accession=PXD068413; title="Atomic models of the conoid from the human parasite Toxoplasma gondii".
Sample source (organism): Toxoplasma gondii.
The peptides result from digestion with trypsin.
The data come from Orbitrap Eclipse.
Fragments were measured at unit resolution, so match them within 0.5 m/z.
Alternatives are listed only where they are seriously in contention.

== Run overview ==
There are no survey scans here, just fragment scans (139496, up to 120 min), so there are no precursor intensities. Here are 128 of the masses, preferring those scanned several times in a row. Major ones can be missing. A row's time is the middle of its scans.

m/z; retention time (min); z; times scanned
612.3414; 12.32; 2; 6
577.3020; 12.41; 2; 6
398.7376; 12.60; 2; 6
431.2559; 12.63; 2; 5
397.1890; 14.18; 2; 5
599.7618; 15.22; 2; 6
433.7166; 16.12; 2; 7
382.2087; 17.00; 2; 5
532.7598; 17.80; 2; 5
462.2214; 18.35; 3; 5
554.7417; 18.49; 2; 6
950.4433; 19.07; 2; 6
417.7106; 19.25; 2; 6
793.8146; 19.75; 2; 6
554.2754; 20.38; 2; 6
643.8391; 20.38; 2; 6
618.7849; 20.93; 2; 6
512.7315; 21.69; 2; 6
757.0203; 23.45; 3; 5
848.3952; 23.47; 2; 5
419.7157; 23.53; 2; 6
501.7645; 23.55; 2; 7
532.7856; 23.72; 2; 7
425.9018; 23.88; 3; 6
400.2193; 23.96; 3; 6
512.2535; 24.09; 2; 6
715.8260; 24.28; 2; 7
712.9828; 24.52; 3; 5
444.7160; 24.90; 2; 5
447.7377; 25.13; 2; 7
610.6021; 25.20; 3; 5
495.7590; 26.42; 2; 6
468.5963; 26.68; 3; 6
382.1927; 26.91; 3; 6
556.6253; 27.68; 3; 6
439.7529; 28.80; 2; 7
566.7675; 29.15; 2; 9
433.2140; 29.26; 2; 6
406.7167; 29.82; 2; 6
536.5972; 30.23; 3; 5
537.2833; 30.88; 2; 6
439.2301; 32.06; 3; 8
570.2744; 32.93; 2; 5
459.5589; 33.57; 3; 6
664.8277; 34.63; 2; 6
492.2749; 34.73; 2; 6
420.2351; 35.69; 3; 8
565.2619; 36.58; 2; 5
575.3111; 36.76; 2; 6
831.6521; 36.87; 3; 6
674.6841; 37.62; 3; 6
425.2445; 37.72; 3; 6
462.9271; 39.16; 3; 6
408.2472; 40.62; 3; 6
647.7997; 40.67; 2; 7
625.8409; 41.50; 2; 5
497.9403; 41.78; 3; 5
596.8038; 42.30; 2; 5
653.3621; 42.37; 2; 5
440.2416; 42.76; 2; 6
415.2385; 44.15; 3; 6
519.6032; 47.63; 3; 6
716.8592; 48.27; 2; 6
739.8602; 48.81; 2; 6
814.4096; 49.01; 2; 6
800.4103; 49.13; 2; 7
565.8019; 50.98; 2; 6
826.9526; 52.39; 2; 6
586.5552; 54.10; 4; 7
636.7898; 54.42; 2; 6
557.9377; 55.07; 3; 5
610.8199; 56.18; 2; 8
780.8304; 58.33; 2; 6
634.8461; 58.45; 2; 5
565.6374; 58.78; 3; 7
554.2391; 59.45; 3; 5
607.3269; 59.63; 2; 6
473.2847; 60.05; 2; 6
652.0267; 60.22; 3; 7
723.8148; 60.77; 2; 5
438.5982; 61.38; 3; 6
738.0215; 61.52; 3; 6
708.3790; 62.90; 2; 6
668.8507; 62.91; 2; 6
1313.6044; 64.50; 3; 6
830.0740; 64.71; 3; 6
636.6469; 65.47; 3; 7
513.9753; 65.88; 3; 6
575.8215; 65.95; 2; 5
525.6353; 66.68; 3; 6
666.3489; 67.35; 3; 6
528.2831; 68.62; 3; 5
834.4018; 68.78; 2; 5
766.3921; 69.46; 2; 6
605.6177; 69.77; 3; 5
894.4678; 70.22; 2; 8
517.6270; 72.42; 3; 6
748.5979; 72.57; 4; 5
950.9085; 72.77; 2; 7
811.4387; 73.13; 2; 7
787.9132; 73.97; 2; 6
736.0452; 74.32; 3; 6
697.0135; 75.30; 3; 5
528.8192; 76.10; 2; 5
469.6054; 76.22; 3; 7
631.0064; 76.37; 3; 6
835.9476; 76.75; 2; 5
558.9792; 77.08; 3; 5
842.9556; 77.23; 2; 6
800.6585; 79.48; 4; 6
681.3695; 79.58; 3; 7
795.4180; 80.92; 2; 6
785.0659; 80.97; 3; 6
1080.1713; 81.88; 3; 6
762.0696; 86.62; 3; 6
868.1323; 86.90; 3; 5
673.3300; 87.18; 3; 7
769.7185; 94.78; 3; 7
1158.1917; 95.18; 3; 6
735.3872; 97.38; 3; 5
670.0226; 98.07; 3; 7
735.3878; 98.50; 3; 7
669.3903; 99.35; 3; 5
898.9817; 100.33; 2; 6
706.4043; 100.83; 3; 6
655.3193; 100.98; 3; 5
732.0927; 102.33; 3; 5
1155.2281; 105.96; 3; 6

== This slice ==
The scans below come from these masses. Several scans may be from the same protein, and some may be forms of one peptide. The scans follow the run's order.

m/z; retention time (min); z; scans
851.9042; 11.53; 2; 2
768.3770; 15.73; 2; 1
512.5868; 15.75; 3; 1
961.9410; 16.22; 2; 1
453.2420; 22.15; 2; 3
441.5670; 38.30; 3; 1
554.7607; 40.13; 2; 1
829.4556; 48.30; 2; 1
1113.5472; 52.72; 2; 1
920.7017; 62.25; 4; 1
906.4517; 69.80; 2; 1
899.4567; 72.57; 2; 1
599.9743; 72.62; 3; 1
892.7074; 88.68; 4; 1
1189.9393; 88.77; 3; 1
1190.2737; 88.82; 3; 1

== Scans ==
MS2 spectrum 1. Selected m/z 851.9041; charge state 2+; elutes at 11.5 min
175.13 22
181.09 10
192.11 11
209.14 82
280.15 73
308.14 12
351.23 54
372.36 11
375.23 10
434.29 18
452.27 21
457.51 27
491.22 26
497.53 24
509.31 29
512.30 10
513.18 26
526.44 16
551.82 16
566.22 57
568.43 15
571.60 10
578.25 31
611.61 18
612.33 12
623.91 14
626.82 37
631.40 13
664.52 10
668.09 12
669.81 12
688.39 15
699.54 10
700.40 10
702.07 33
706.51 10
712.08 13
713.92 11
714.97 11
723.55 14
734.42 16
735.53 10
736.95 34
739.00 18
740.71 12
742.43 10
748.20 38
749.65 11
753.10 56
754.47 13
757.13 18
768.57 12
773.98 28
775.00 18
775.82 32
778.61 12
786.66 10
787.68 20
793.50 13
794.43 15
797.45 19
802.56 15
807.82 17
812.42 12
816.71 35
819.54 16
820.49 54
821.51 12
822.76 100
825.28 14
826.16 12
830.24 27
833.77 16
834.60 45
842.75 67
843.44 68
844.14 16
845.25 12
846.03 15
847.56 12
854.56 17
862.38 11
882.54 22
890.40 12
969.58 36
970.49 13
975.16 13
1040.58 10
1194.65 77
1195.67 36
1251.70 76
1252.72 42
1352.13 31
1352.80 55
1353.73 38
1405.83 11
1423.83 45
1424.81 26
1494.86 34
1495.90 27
Plausible peptides:
1. AHAATGPGASGAGNAHAER: 0.99
Explained peaks:
| m/z | ion |
|---|---|
| 209.14 | b2+ |
| 1194.65 | y13+ |
| 1251.70 | y14+ |
| 280.15 | b3+ |
| 842.75 | p-H2O++ |
| 1352.80 | y15+ |
| 351.23 | b4+ |
| 1423.83 | y16+ |
| 1252.72 | y14+ iso1 |
| 1353.73 | y15+ iso1 |
| 748.20 | y17++ |
| 969.58 | y10+ |
| 1195.67 | y13+ iso1 |
| 816.71 | y18++ |
| 1494.86 | y17+ |
| 509.31 | b6+ |
| 1495.90 | y17+ iso1 |
| 491.22 | b6-H2O+ |
| 1424.81 | y16+ iso1 |
| 175.13 | y1+ |
| 882.54 | y9+ |
| 452.27 | b5+ |
| 434.29 | b5-H2O+ |
| 734.42 | b9+ |
| 970.49 | y10+ iso1 |
| 754.47 | y7+ |
| 181.09 | a2+ |
| 512.30 | y4+ |
| 1040.58 | y11+ |
| 375.23 | y3+ |

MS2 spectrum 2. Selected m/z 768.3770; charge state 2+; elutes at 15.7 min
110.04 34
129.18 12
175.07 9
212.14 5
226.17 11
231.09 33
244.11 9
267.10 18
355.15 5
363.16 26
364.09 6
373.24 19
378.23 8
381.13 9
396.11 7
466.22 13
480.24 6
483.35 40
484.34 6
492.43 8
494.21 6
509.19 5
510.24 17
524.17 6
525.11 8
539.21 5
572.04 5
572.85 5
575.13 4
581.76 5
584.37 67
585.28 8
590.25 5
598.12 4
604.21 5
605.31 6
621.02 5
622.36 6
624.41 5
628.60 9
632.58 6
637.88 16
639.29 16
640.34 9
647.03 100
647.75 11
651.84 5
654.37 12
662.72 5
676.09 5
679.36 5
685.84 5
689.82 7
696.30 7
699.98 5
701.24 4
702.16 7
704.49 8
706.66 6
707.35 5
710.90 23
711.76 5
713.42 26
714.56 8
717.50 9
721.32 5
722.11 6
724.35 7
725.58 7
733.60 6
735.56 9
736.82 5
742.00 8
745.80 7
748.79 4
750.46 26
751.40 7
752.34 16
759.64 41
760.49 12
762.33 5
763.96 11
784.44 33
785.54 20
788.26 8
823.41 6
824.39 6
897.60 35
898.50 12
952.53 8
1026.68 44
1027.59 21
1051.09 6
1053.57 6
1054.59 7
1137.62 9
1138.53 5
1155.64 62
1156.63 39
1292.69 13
Plausible peptides:
1. DKHEELAETPGPGR: 0.99
Explained peaks:
| m/z | ion |
|---|---|
| 647.03 | y12++ |
| 584.37 | y6+ |
| 1155.64 | y11+ |
| 1026.68 | y10+ |
| 759.64 | p-H2O++ |
| 483.35 | y5+ |
| 1156.63 | y11+ iso1 |
| 897.60 | y9+ |
| 110.04 | imm. H |
| 784.44 | y8+ |
| 713.42 | y7+ |
| 363.16 | b3-H2O+ |
| 710.90 | y13++ |
| 1027.59 | y10+ iso1 |
| 785.54 | y8+ iso1 |
| 510.24 | b4+ |
| 637.88 | y12-H2O++ |
| 752.34 | b6+ |
| 639.29 | b5+ |
| 1292.69 | y12+ |
| 466.22 | y5-NH3+ |
| 898.50 | y9+ iso1 |
| 226.17 | b2-H2O+ |
| 1137.62 | y11-H2O+ |
| 244.11 | b2+ |
| 381.13 | b3+ |
| 175.07 | y1+ |
| 585.28 | y6+ iso1 |
| 952.53 | b8+ |
| 714.56 | y7+ iso1 |
| 724.35 | a6+ |
| 696.30 | y7-NH3+ |
| 823.41 | b7+ |
| 484.34 | y5+ iso1 |
| 622.36 | b5-NH3+ |
| 1053.57 | b9+ |
| 364.09 | b3-H2O+ iso1 |

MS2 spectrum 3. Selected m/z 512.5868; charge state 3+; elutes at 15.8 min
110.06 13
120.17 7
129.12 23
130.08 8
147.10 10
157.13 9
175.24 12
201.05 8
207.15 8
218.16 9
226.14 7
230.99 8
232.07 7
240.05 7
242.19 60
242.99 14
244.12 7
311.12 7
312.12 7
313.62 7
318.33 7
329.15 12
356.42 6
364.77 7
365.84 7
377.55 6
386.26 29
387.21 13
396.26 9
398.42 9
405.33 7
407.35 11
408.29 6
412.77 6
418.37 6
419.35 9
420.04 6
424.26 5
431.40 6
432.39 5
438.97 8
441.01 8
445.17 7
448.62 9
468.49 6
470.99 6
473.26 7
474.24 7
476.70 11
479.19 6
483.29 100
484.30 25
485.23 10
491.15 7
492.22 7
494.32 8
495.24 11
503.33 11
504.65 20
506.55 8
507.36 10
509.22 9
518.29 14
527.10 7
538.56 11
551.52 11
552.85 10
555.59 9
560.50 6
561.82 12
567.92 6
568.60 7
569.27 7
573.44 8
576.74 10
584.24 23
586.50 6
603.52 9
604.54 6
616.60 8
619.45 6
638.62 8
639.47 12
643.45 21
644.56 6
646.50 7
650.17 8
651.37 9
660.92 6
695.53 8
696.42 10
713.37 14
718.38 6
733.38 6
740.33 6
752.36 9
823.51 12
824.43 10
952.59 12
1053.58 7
Same neutral mass as scan 2, at another charge and at about the same time. Recurring here: that scan's b6+, b7+, b8+, b9+, y1+, y5+, y6+ and y7+.
Plausible peptides:
1. DKHEELAETPGPGR: 0.99
Explained peaks:
| m/z | ion |
|---|---|
| 483.29 | y5+ |
| 242.19 | y5++ |
| 386.26 | y4+ |
| 484.30 | y5+ iso1 |
| 584.24 | y6+ |
| 713.37 | y7+ |
| 518.29 | b9-H2O++ |
| 110.06 | imm. H |
| 823.51 | b7+ |
| 329.15 | y3+ |
| 952.59 | b8+ |
| 175.24 | y1+ |
| 639.47 | b5+ |
| 476.70 | b8++ |
| 752.36 | b6+ |
| 157.13 | y1-H2O+ |
| 226.14 | b2-H2O+ |
| 1053.58 | b9+ |

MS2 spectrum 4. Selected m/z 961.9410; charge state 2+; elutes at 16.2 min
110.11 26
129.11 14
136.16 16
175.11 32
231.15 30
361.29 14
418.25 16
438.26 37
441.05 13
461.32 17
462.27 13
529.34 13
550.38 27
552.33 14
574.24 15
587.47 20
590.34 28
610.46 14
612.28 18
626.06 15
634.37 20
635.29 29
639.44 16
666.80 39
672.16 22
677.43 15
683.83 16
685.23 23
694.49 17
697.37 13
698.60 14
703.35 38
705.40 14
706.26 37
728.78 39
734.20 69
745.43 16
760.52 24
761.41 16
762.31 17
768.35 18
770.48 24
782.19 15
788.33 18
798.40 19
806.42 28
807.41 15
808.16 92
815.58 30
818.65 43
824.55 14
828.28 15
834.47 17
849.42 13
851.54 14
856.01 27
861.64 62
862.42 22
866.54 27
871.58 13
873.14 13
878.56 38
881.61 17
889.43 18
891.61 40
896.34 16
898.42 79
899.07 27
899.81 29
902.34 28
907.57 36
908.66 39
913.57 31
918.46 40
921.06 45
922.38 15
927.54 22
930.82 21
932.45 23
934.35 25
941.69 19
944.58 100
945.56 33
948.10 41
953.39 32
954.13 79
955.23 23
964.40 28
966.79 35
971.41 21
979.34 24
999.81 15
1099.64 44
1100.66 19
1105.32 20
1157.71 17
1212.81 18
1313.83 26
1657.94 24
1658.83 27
Plausible peptides:
1. KHGDAEQGNYFQSAQSR: 0.90
Explained peaks:
| m/z | ion |
|---|---|
| 438.26 | b4+ |
| 953.39 | p-H2O++ |
| 175.11 | y1+ |
| 806.42 | y7-NH3+ or b8-NH3+ |
| 1658.83 | y15+ iso1 |
| 110.11 | imm. H |
| 1657.94 | y15+ |
| 1157.71 | y10+ |
| 461.32 | y4+ |
| 136.16 | imm. Y |

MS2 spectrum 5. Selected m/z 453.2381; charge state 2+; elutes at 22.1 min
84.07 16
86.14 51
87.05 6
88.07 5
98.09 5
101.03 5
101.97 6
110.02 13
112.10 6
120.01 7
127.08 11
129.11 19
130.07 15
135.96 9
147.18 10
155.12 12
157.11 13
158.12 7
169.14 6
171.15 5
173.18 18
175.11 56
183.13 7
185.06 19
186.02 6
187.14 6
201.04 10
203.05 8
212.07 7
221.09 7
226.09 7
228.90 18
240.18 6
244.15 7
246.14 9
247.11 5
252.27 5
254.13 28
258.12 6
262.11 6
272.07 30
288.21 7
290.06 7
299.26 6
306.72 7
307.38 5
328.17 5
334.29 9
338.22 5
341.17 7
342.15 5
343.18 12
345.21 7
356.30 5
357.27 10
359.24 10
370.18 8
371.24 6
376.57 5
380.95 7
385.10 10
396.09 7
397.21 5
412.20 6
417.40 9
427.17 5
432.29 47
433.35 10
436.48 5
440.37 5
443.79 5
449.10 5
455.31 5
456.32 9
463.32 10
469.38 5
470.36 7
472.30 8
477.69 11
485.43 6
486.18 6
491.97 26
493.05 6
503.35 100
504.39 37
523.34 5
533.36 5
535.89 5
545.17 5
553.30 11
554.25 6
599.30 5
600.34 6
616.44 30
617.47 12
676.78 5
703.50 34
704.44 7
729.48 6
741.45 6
Plausible peptides:
1. DSSLASVAR: 0.99
Explained peaks:
| m/z | ion |
|---|---|
| 503.35 | y5+ |
| 175.11 | a2+ or y1+ |
| 86.14 | imm. L/I |
| 432.29 | y4+ |
| 504.39 | y5+ iso1 |
| 703.50 | y7+ |
| 272.07 | b3-H2O+ |
| 616.44 | y6+ |
| 185.06 | b2-H2O+ |
| 157.11 | y1-H2O+ |
| 617.47 | y6+ iso1 |
| 433.35 | y4+ iso1 |
| 456.32 | b5-H2O+ |
| 246.14 | y2+ |
| 203.05 | b2+ |
| 345.21 | y3+ |
| 704.44 | y7+ iso1 |
| 290.06 | b3+ |
| 262.11 | a3+ |

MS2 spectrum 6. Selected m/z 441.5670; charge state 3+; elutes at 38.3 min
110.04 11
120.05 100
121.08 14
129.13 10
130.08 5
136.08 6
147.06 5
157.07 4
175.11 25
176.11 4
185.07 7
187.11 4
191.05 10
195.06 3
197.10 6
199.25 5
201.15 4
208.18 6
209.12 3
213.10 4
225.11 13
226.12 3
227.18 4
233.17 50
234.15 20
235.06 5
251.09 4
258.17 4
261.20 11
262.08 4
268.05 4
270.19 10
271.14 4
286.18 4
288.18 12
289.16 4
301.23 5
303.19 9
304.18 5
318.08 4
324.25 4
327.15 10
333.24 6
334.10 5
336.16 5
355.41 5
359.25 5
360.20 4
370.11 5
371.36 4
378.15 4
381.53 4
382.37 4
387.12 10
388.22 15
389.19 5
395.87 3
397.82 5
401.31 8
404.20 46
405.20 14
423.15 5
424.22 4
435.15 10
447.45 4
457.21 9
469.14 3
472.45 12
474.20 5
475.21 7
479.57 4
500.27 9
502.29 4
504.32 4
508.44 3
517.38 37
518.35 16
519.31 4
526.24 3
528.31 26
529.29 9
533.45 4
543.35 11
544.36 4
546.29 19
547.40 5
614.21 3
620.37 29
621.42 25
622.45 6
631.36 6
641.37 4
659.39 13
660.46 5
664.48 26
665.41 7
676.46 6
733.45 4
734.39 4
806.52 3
Plausible peptides:
1. SHYSAIFITQR: 0.99
Explained peaks:
| m/z | ion |
|---|---|
| 120.05 | imm. F |
| 404.20 | y3+ |
| 517.38 | y4+ |
| 664.48 | y5+ |
| 528.31 | b5-H2O+ |
| 175.11 | y1+ |
| 546.29 | b5+ |
| 518.35 | y4+ iso1 |
| 388.22 | b3+ |
| 405.20 | y3+ iso1 |
| 225.11 | b2+ |
| 659.39 | b6+ |
| 110.04 | imm. H |
| 529.29 | b5-H2O+ iso1 |
| 303.19 | y2+ |
| 457.21 | b4-H2O+ |
| 475.21 | b4+ |
| 665.41 | y5+ iso1 |
| 136.08 | imm. Y |
| 547.40 | b5+ iso1 |
| 389.19 | b3+ iso1 |
| 660.46 | b6+ iso1 |
| 806.52 | b7+ |

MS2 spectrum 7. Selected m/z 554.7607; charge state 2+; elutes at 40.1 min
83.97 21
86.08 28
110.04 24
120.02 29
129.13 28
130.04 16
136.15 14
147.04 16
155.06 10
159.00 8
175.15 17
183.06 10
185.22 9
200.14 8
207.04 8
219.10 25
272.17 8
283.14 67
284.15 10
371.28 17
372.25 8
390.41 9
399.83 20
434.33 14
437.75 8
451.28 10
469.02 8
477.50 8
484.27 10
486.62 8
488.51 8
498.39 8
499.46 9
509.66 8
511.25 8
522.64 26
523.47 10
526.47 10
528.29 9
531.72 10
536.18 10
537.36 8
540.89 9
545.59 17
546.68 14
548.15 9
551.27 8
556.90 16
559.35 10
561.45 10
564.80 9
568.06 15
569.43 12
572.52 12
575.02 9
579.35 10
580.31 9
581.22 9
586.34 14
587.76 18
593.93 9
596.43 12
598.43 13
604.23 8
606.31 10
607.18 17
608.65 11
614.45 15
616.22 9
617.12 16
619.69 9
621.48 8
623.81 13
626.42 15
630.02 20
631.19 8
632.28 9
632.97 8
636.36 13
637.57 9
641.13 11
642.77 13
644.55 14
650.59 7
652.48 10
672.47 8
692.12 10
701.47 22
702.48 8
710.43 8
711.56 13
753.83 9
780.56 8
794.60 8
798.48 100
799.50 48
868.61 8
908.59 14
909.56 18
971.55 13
Plausible peptides:
1. M[Oxidation]YPSYYIR: 0.98
Explained peaks:
| m/z | ion |
|---|---|
| 798.48 | y6+ |
| 283.14 | a2+ |
| 799.50 | y6+ iso1 |
| 120.02 | a1+ |
| 86.08 | imm. L/I |
| 701.47 | y5+ |
| 175.15 | y1+ |
| 614.45 | y4+ |
| 136.15 | imm. Y |
| 451.28 | y3+ |
| 702.48 | y5+ iso1 |

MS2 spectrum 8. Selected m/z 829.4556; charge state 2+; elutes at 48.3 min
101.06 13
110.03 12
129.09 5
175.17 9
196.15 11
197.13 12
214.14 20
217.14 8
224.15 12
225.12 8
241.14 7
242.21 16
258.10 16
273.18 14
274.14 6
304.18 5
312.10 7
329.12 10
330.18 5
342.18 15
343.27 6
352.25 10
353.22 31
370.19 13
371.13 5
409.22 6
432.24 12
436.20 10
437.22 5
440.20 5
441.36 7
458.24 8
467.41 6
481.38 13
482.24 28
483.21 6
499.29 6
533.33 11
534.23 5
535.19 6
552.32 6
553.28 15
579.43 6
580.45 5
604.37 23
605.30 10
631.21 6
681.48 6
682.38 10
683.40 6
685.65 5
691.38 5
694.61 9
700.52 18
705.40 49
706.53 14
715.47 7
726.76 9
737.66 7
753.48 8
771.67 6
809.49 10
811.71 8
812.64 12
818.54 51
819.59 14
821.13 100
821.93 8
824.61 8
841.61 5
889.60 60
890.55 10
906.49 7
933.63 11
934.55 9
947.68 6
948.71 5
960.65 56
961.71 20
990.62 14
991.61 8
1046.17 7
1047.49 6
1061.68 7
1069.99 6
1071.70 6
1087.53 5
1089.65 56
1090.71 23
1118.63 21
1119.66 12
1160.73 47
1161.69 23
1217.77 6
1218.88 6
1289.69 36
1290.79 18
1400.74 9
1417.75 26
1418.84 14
Plausible peptides:
1. ILDVVGAGPEGAPAHVR: 0.99
Explained peaks:
| m/z | ion |
|---|---|
| 482.24 | y4+ |
| 1118.63 | y12+ |
| 342.18 | b3+ |
| 990.62 | y10+ or b11-H2O+ |
| 110.03 | imm. H |
| 1119.66 | y12+ iso1 |
| 933.63 | y9+ or b10-H2O+ |
| 175.17 | y1+ |
| 441.36 | b4+ |
| 1217.77 | y13+ |
| 467.41 | y9++ |
| 1218.88 | y13+ iso1 |
| 483.21 | y4+ iso1 |

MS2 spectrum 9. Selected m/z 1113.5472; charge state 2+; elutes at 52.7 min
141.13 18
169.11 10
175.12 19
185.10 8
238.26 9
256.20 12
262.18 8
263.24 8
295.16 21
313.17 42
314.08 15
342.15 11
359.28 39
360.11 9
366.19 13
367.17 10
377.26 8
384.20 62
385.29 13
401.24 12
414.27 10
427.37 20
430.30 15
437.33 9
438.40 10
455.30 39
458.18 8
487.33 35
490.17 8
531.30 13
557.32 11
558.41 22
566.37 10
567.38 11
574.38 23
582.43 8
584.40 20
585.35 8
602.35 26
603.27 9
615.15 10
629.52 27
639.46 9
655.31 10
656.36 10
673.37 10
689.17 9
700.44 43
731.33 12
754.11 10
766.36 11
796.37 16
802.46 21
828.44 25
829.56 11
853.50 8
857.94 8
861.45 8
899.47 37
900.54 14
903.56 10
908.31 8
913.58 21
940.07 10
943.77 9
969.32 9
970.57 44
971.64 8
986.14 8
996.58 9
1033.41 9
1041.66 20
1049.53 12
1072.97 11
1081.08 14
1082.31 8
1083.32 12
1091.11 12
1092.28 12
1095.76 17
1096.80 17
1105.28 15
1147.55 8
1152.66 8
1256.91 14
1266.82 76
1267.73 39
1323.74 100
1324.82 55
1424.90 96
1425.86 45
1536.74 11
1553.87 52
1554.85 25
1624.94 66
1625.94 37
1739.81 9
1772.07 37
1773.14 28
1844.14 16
Plausible peptides:
1. APSQAFAETGPQAAAQAAAGAPSR: 0.99
Explained peaks:
| m/z | ion |
|---|---|
| 1323.74 | y15+ |
| 1424.90 | y16+ |
| 1266.82 | y14+ |
| 1624.94 | y18+ |
| 384.20 | b4+ |
| 1324.82 | y15+ iso1 |
| 1553.87 | y17+ |
| 1425.86 | y16+ iso1 |
| 970.57 | y11+ |
| 700.44 | y8+ |
| 455.30 | b5+ |
| 359.28 | y3+ |
| 1267.73 | y14+ iso1 |
| 899.47 | y10+ |
| 1772.07 | y19+ |
| 1625.94 | y18+ iso1 |
| 487.33 | y5+ |
| 1773.14 | y19+ iso1 |
| 629.52 | y7+ |
| 602.35 | b6+ |
| 1554.85 | y17+ iso1 |
| 828.44 | y9+ |
| 574.38 | a6+ |
| 558.41 | y6+ |
| 802.46 | b8+ |
| 584.40 | b6-H2O+ |
| 1041.66 | y12+ |
| 427.37 | a5+ |
| 175.12 | y1+ |
| 141.13 | a2+ |
| 430.30 | y4+ |
| 900.54 | y10+ iso1 |
| 385.29 | b4+ iso1 |
| 366.19 | b4-H2O+ |
| 256.20 | b3+ |
| 829.56 | y9+ iso1 |
| 656.36 | b7-NH3+ |
| 655.31 | b7-H2O+ |
| 673.37 | b7+ |
| 169.11 | b2+ |
| 903.56 | b9+ |
| 360.11 | y3+ iso1 |
| 238.26 | b3-H2O+ |
| 1739.81 | b19+ |
| 437.33 | b5-H2O+ |
| 603.27 | b6+ iso1 |
| 986.14 | y21++ |
| 262.18 | y2+ |
| 1152.66 | y13-NH3+ |
| 971.64 | y11+ iso1 |

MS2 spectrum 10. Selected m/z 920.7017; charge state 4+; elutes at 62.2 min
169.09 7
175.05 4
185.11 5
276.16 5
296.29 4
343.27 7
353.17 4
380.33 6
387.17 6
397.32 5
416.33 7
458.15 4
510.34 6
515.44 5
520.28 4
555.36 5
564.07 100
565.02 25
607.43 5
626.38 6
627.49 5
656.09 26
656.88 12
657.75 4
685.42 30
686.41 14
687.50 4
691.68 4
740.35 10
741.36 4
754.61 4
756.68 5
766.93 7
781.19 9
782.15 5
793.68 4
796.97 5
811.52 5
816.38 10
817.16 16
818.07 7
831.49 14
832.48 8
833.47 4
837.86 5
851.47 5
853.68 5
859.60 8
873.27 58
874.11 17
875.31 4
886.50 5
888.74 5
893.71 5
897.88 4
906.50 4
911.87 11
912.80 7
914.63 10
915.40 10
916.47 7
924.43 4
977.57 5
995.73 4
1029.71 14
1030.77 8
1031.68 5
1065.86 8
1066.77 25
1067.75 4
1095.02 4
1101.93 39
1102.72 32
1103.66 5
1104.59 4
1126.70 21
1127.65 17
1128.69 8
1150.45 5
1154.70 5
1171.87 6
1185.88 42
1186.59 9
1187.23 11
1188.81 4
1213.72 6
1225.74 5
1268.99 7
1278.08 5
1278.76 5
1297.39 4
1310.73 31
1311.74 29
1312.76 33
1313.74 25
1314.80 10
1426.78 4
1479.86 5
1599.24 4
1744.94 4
Plausible peptides:
1. RADGAVDPAATEAPTHAIPSSDAPAPSPPTPLTDETR: 0.99
Explained peaks:
| m/z | ion |
|---|---|
| 564.07 | y10++ |
| 873.27 | b18++ |
| 1185.88 | b25++ |
| 1101.93 | b23++ |
| 1310.73 | y12+ |
| 685.42 | b7+ |
| 1311.74 | y12+ iso1 |
| 656.09 | y12++ |
| 1126.70 | y10+ |
| 1127.65 | y10+ iso1 |
| 686.41 | b7+ iso1 |
| 831.49 | y7+ |
| 1029.71 | y9+ |
| 914.63 | y8-H2O+ |
| 816.38 | b17++ |
| 740.35 | y14++ |
| 1030.77 | y9+ iso1 |
| 832.48 | y7+ iso1 |
| 343.27 | b3+ |
| 416.33 | y7++ |
| 1213.72 | y11+ |
| 607.43 | y11++ |
| 1225.74 | b13+ |
| 1154.70 | b12+ |
| 515.44 | y9++ |
| 276.16 | y2+ |
| 906.50 | b10-H2O+ |
| 520.28 | y4+ |
| 1744.94 | b18+ |

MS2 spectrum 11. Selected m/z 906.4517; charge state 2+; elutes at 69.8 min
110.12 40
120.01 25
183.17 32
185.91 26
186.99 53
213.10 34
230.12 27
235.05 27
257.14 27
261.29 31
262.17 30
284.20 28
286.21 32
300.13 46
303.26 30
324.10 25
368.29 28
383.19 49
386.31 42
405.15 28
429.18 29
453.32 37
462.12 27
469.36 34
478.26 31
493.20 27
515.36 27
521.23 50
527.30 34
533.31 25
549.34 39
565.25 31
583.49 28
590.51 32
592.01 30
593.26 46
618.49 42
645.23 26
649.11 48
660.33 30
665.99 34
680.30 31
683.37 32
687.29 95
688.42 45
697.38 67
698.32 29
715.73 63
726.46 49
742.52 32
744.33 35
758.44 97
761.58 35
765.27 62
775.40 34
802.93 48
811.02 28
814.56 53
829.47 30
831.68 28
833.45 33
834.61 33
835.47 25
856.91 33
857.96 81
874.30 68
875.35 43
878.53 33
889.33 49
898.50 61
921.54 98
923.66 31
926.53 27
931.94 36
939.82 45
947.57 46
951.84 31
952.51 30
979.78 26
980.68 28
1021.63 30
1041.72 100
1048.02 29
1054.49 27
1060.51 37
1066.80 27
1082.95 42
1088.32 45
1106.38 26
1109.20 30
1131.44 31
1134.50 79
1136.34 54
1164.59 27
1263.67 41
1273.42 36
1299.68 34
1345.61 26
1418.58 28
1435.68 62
Plausible peptides:
1. AASFTAENVSFPQSLSR: 0.99
Explained peaks:
| m/z | ion |
|---|---|
| 921.54 | y8+ |
| 687.29 | y6+ |
| 1134.50 | y10+ |
| 1435.68 | y13+ |
| 688.42 | y6+ iso1 |
| 1263.67 | y11+ |
| 549.34 | b6+ |
| 834.61 | y7+ |
| 590.51 | y5+ |
| 478.26 | b5+ |
| 660.33 | b7-H2O+ |
| 1418.58 | y13-NH3+ |
| 230.12 | b3+ |
| 462.12 | y4+ |
| 120.01 | imm. F |

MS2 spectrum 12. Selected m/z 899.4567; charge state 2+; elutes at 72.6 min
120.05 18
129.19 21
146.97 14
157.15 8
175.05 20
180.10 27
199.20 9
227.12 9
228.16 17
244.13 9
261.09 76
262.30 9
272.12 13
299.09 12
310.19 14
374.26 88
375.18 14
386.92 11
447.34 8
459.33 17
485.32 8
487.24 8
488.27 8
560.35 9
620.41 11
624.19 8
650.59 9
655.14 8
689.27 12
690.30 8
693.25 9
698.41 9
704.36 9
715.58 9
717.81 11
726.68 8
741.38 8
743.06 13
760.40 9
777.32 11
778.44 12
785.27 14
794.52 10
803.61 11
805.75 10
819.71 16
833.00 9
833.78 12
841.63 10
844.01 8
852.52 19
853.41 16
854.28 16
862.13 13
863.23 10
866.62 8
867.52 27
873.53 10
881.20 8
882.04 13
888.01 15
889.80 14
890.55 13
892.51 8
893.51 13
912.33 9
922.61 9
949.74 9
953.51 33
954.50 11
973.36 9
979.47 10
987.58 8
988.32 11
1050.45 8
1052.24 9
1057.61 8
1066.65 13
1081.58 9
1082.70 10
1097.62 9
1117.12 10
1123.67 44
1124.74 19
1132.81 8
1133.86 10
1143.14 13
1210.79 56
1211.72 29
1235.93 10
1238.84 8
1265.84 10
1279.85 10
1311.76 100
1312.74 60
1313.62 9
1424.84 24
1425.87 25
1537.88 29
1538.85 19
Plausible peptides:
1. LM[Oxidation]LITSGLTYEADAQR: 0.99
Explained peaks:
| m/z | ion |
|---|---|
| 1311.76 | y12+ |
| 374.26 | y3+ or b3+ |
| 261.09 | b2+ |
| 1312.74 | y12+ iso1 |
| 1210.79 | y11+ |
| 1123.67 | y10+ |
| 953.51 | y8+ |
| 1211.72 | y11+ iso1 |
| 1537.88 | y14+ |
| 1424.84 | y13+ or b13+ |
| 1538.85 | y14+ iso1 |
| 852.52 | y7+ |
| 1124.74 | y10+ iso1 |
| 459.33 | a4+ |
| 1066.65 | y9+ |
| 954.50 | y8+ iso1 |
| 560.35 | y5+ |
| 1238.84 | b11+ |

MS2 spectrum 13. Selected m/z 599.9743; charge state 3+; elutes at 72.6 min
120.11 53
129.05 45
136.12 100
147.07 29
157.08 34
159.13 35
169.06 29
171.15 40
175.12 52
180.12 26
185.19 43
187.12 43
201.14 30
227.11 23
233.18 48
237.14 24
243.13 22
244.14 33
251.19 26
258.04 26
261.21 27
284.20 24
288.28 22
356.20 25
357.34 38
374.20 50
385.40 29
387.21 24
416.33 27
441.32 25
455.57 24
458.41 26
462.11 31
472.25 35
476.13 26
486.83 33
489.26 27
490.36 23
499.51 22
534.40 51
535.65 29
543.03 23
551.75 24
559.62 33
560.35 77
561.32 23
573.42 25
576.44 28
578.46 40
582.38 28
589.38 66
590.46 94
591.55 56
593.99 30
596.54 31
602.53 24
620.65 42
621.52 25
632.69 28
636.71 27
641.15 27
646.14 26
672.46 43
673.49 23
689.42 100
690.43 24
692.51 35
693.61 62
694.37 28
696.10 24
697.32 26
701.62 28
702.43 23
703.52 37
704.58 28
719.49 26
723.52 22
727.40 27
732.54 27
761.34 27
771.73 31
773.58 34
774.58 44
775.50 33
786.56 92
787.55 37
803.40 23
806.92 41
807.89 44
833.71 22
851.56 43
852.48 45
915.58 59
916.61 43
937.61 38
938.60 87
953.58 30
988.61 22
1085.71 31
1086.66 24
Same neutral mass as scan 12, at another charge and at about the same time. Recurring here: that scan's b2+, y5+, y7+ and y8+.
Plausible peptides:
1. LM[Oxidation]LITSGLTYEADAQR: 0.99
Explained peaks:
| m/z | ion |
|---|---|
| 136.12 | imm. Y |
| 689.42 | y6+ |
| 560.35 | y5+ |
| 175.12 | y1+ |
| 374.20 | b3+ or y3+ |
| 233.18 | a2+ |
| 852.48 | y7+ |
| 953.58 | y8+ |
| 593.99 | p-H2O+++ |
| 732.54 | b7+ |
| 261.21 | b2+ |
| 489.26 | y4+ |
| 356.20 | b3-H2O+ or y3-H2O+ |
| 690.43 | y6+ iso1 |
| 803.40 | b15-H2O++ |
| 561.32 | y5+ iso1 |
| 243.13 | b2-H2O+ |

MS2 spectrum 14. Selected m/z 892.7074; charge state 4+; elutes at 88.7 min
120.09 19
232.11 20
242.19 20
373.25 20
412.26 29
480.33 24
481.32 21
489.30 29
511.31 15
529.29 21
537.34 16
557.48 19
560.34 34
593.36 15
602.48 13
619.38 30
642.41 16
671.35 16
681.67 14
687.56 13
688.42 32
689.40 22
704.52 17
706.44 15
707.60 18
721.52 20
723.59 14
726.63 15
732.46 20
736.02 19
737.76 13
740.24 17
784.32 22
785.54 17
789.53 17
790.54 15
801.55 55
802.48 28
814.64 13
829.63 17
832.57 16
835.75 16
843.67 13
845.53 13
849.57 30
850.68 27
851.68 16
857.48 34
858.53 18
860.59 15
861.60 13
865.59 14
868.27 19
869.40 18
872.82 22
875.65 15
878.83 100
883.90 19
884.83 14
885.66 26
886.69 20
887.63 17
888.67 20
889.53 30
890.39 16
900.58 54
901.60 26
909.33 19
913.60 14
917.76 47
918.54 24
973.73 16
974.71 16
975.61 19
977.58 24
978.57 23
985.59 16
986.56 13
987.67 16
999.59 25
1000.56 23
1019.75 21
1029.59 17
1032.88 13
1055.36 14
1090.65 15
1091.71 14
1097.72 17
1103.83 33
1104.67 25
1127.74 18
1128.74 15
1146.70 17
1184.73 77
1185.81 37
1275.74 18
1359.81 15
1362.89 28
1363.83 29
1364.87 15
Plausible peptides:
1. GALFASVSRPAFASPGFAPSGGLSSSALQQQLTM[Oxidation]GR: 0.99
Explained peaks:
| m/z | ion |
|---|---|
| 917.76 | y18++ |
| 1103.83 | y22++ |
| 889.53 | b9+ |
| 849.57 | y7+ |
| 1363.83 | b14+ iso1 |
| 1362.89 | b14+ |
| 977.58 | y8+ |
| 480.33 | y4+ |
| 529.29 | b6-H2O+ or b11++ |
| 232.11 | y2+ |
| 242.19 | b3+ |
| 721.52 | y6+ |
| 120.09 | imm. F |
| 868.27 | b18++ |
| 1275.74 | b13+ |
| 832.57 | b17++ or y7-NH3+ |
| 890.39 | b9+ iso1 |
| 1090.65 | y9+ |
| 593.36 | y5+ |
| 1055.36 | y21++ |

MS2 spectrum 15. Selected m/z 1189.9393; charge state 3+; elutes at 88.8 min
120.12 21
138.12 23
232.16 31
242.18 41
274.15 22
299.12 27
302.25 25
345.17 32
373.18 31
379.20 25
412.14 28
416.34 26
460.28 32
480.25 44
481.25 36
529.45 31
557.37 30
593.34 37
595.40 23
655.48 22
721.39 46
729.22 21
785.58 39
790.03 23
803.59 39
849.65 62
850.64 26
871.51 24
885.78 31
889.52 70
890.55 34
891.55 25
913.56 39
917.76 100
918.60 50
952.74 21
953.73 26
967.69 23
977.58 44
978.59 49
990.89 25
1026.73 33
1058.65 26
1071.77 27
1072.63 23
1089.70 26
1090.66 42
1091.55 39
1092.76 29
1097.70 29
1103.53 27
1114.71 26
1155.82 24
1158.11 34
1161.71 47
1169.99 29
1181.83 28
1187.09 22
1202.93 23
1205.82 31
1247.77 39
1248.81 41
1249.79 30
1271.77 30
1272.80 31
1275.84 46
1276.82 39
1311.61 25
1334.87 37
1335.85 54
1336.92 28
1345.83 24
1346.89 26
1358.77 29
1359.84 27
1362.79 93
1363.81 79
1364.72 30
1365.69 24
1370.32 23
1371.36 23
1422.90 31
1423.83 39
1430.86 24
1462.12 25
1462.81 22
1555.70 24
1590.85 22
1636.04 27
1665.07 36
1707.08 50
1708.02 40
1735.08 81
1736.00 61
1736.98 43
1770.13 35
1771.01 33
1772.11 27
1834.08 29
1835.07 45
The same neutral mass as scan 14, in a different charge state and at about the same time. Recurring here: that scan's y4+, y5+, y6+, y7+, y8+, y9+, y18++ and y22++.
Plausible peptides:
1. GALFASVSRPAFASPGFAPSGGLSSSALQQQLTM[Oxidation]GR: 0.99
Explained peaks:
| m/z | ion |
|---|---|
| 917.76 | y18++ |
| 1362.79 | b14+ |
| 1735.08 | b18+ |
| 1363.81 | b14+ iso1 |
| 889.52 | b9+ |
| 849.65 | y7+ |
| 1736.00 | b18+ iso1 |
| 1335.85 | y12+ |
| 1161.71 | y10+ |
| 1275.84 | b13+ |
| 721.39 | y6+ |
| 480.25 | y4+ |
| 977.58 | y8+ |
| 1090.66 | y9+ |
| 1248.81 | y11+ |
| 242.18 | b3+ |
| 1276.82 | b13+ iso1 |
| 593.34 | y5+ |
| 890.55 | b9+ iso1 |
| 1026.73 | y20++ |
| 460.28 | b5+ |
| 232.16 | y2+ |
| 529.45 | b11++ or b6-H2O+ |
| 1422.90 | y13+ |
| 1249.79 | y11+ iso1 |
| 1834.08 | y18+ |
| 1336.92 | y12+ iso1 |
| 1636.04 | a17+ |
| 1103.53 | y22++ |
| 850.64 | y7+ iso1 |
| 379.20 | y3+ |
| 1462.12 | y29++ |
| 871.51 | b9-H2O+ |
| 1345.83 | b14-NH3+ |
| 120.12 | imm. F |

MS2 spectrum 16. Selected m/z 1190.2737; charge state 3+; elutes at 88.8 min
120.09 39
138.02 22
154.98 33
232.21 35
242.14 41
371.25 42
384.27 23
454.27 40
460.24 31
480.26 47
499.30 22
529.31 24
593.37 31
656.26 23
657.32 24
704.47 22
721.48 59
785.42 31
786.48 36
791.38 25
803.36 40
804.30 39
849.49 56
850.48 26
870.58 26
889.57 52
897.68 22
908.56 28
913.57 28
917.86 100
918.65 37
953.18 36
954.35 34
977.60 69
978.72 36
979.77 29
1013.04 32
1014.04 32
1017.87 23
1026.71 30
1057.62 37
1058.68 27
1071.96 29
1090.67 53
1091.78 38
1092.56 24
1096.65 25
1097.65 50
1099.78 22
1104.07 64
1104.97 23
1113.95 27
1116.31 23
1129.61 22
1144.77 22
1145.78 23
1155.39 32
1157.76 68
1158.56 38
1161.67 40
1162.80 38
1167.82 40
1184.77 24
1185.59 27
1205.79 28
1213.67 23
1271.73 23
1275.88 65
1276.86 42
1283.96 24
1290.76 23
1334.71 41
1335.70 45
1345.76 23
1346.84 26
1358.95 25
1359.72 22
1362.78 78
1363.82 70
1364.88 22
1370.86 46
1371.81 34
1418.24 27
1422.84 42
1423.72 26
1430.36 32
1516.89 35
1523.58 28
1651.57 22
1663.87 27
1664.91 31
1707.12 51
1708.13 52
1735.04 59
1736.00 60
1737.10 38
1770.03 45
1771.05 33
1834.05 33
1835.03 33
Plausible peptides:
1. GALFASVSRPAFASPGFAPSGGLSSSALQQQLTM[Oxidation]GR as its M+1 isotope: 0.99
Explained peaks:
| m/z | ion |
|---|---|
| 917.86 | y18++ |
| 1362.78 | b14+ |
| 1363.82 | b14+ iso1 |
| 977.60 | y8+ |
| 1275.88 | b13+ |
| 1736.00 | b18+ iso1 |
| 1735.04 | b18+ |
| 721.48 | y6+ |
| 849.49 | y7+ |
| 1090.67 | y9+ |
| 889.57 | b9+ |
| 480.26 | y4+ |
| 1335.70 | y12+ |
| 371.25 | b4-H2O+ |
| 1276.86 | b13+ iso1 |
| 1422.84 | y13+ |
| 242.14 | b3+ |
| 1161.67 | y10+ |
| 120.09 | imm. F |
| 1091.78 | y9+ iso1 |
| 1057.62 | b11+ |
| 953.18 | y19++ |
| 978.72 | y8+ iso1 |
| 232.21 | y2+ |
| 1516.89 | b16+ |
| 1835.03 | y18+ iso1 |
| 1834.05 | y18+ |
| 460.24 | b5+ |
| 593.37 | y5+ |
| 1026.71 | y20++ |
| 1418.24 | y28++ |
| 1058.68 | b11+ iso1 |
| 1663.87 | b17+ or y33++ |
| 850.48 | y7+ iso1 |
| 1423.72 | y13+ iso1 |
| 529.31 | b11++ or b6-H2O+ |
| 1345.76 | b14-NH3+ |
| 704.47 | y6-NH3+ |

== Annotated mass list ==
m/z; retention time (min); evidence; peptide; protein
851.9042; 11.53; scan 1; AHAATGPGASGAGNAHAER; CRC230
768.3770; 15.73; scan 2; DKHEELAETPGPGR; CRC230
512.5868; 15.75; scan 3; DKHEELAETPGPGR; CRC230
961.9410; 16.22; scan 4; KHGDAEQGNYFQSAQSR; CRC230
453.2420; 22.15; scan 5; DSSLASVAR; CRC230
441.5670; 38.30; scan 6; SHYSAIFITQR; CRC230
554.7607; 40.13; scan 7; M[Oxidation]YPSYYIR; CRC230
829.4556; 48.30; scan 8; ILDVVGAGPEGAPAHVR; CRC230
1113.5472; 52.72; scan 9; APSQAFAETGPQAAAQAAAGAPSR; CRC230
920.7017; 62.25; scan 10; RADGAVDPAATEAPTHAIPSSDAPAPSPPTPLTDETR; CRC230
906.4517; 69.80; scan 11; AASFTAENVSFPQSLSR; CRC230
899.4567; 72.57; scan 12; LM[Oxidation]LITSGLTYEADAQR; CRC230
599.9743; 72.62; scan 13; LM[Oxidation]LITSGLTYEADAQR; CRC230
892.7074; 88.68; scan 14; GALFASVSRPAFASPGFAPSGGLSSSALQQQLTM[Oxidation]GR; CRC230
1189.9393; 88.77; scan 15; GALFASVSRPAFASPGFAPSGGLSSSALQQQLTM[Oxidation]GR; CRC230
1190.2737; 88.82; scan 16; GALFASVSRPAFASPGFAPSGGLSSSALQQQLTM[Oxidation]GR as its M+1 isotope; CRC230

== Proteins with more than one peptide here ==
- Scans 1, 2, 3, 4, 5, 6, 7, 8, 9, 10, 11, 12, 13, 14, 15 and 16: 12 peptides of Corepressor complex CRC230 (CRC230, S8EVD3). These scans cover residues 47-63, 196-232, 351-374, 498-514, 519-546, 840-856, 877-887, 901-916, 1026-1061, 1068-1075 and 1546-1559 of its 1916 residues.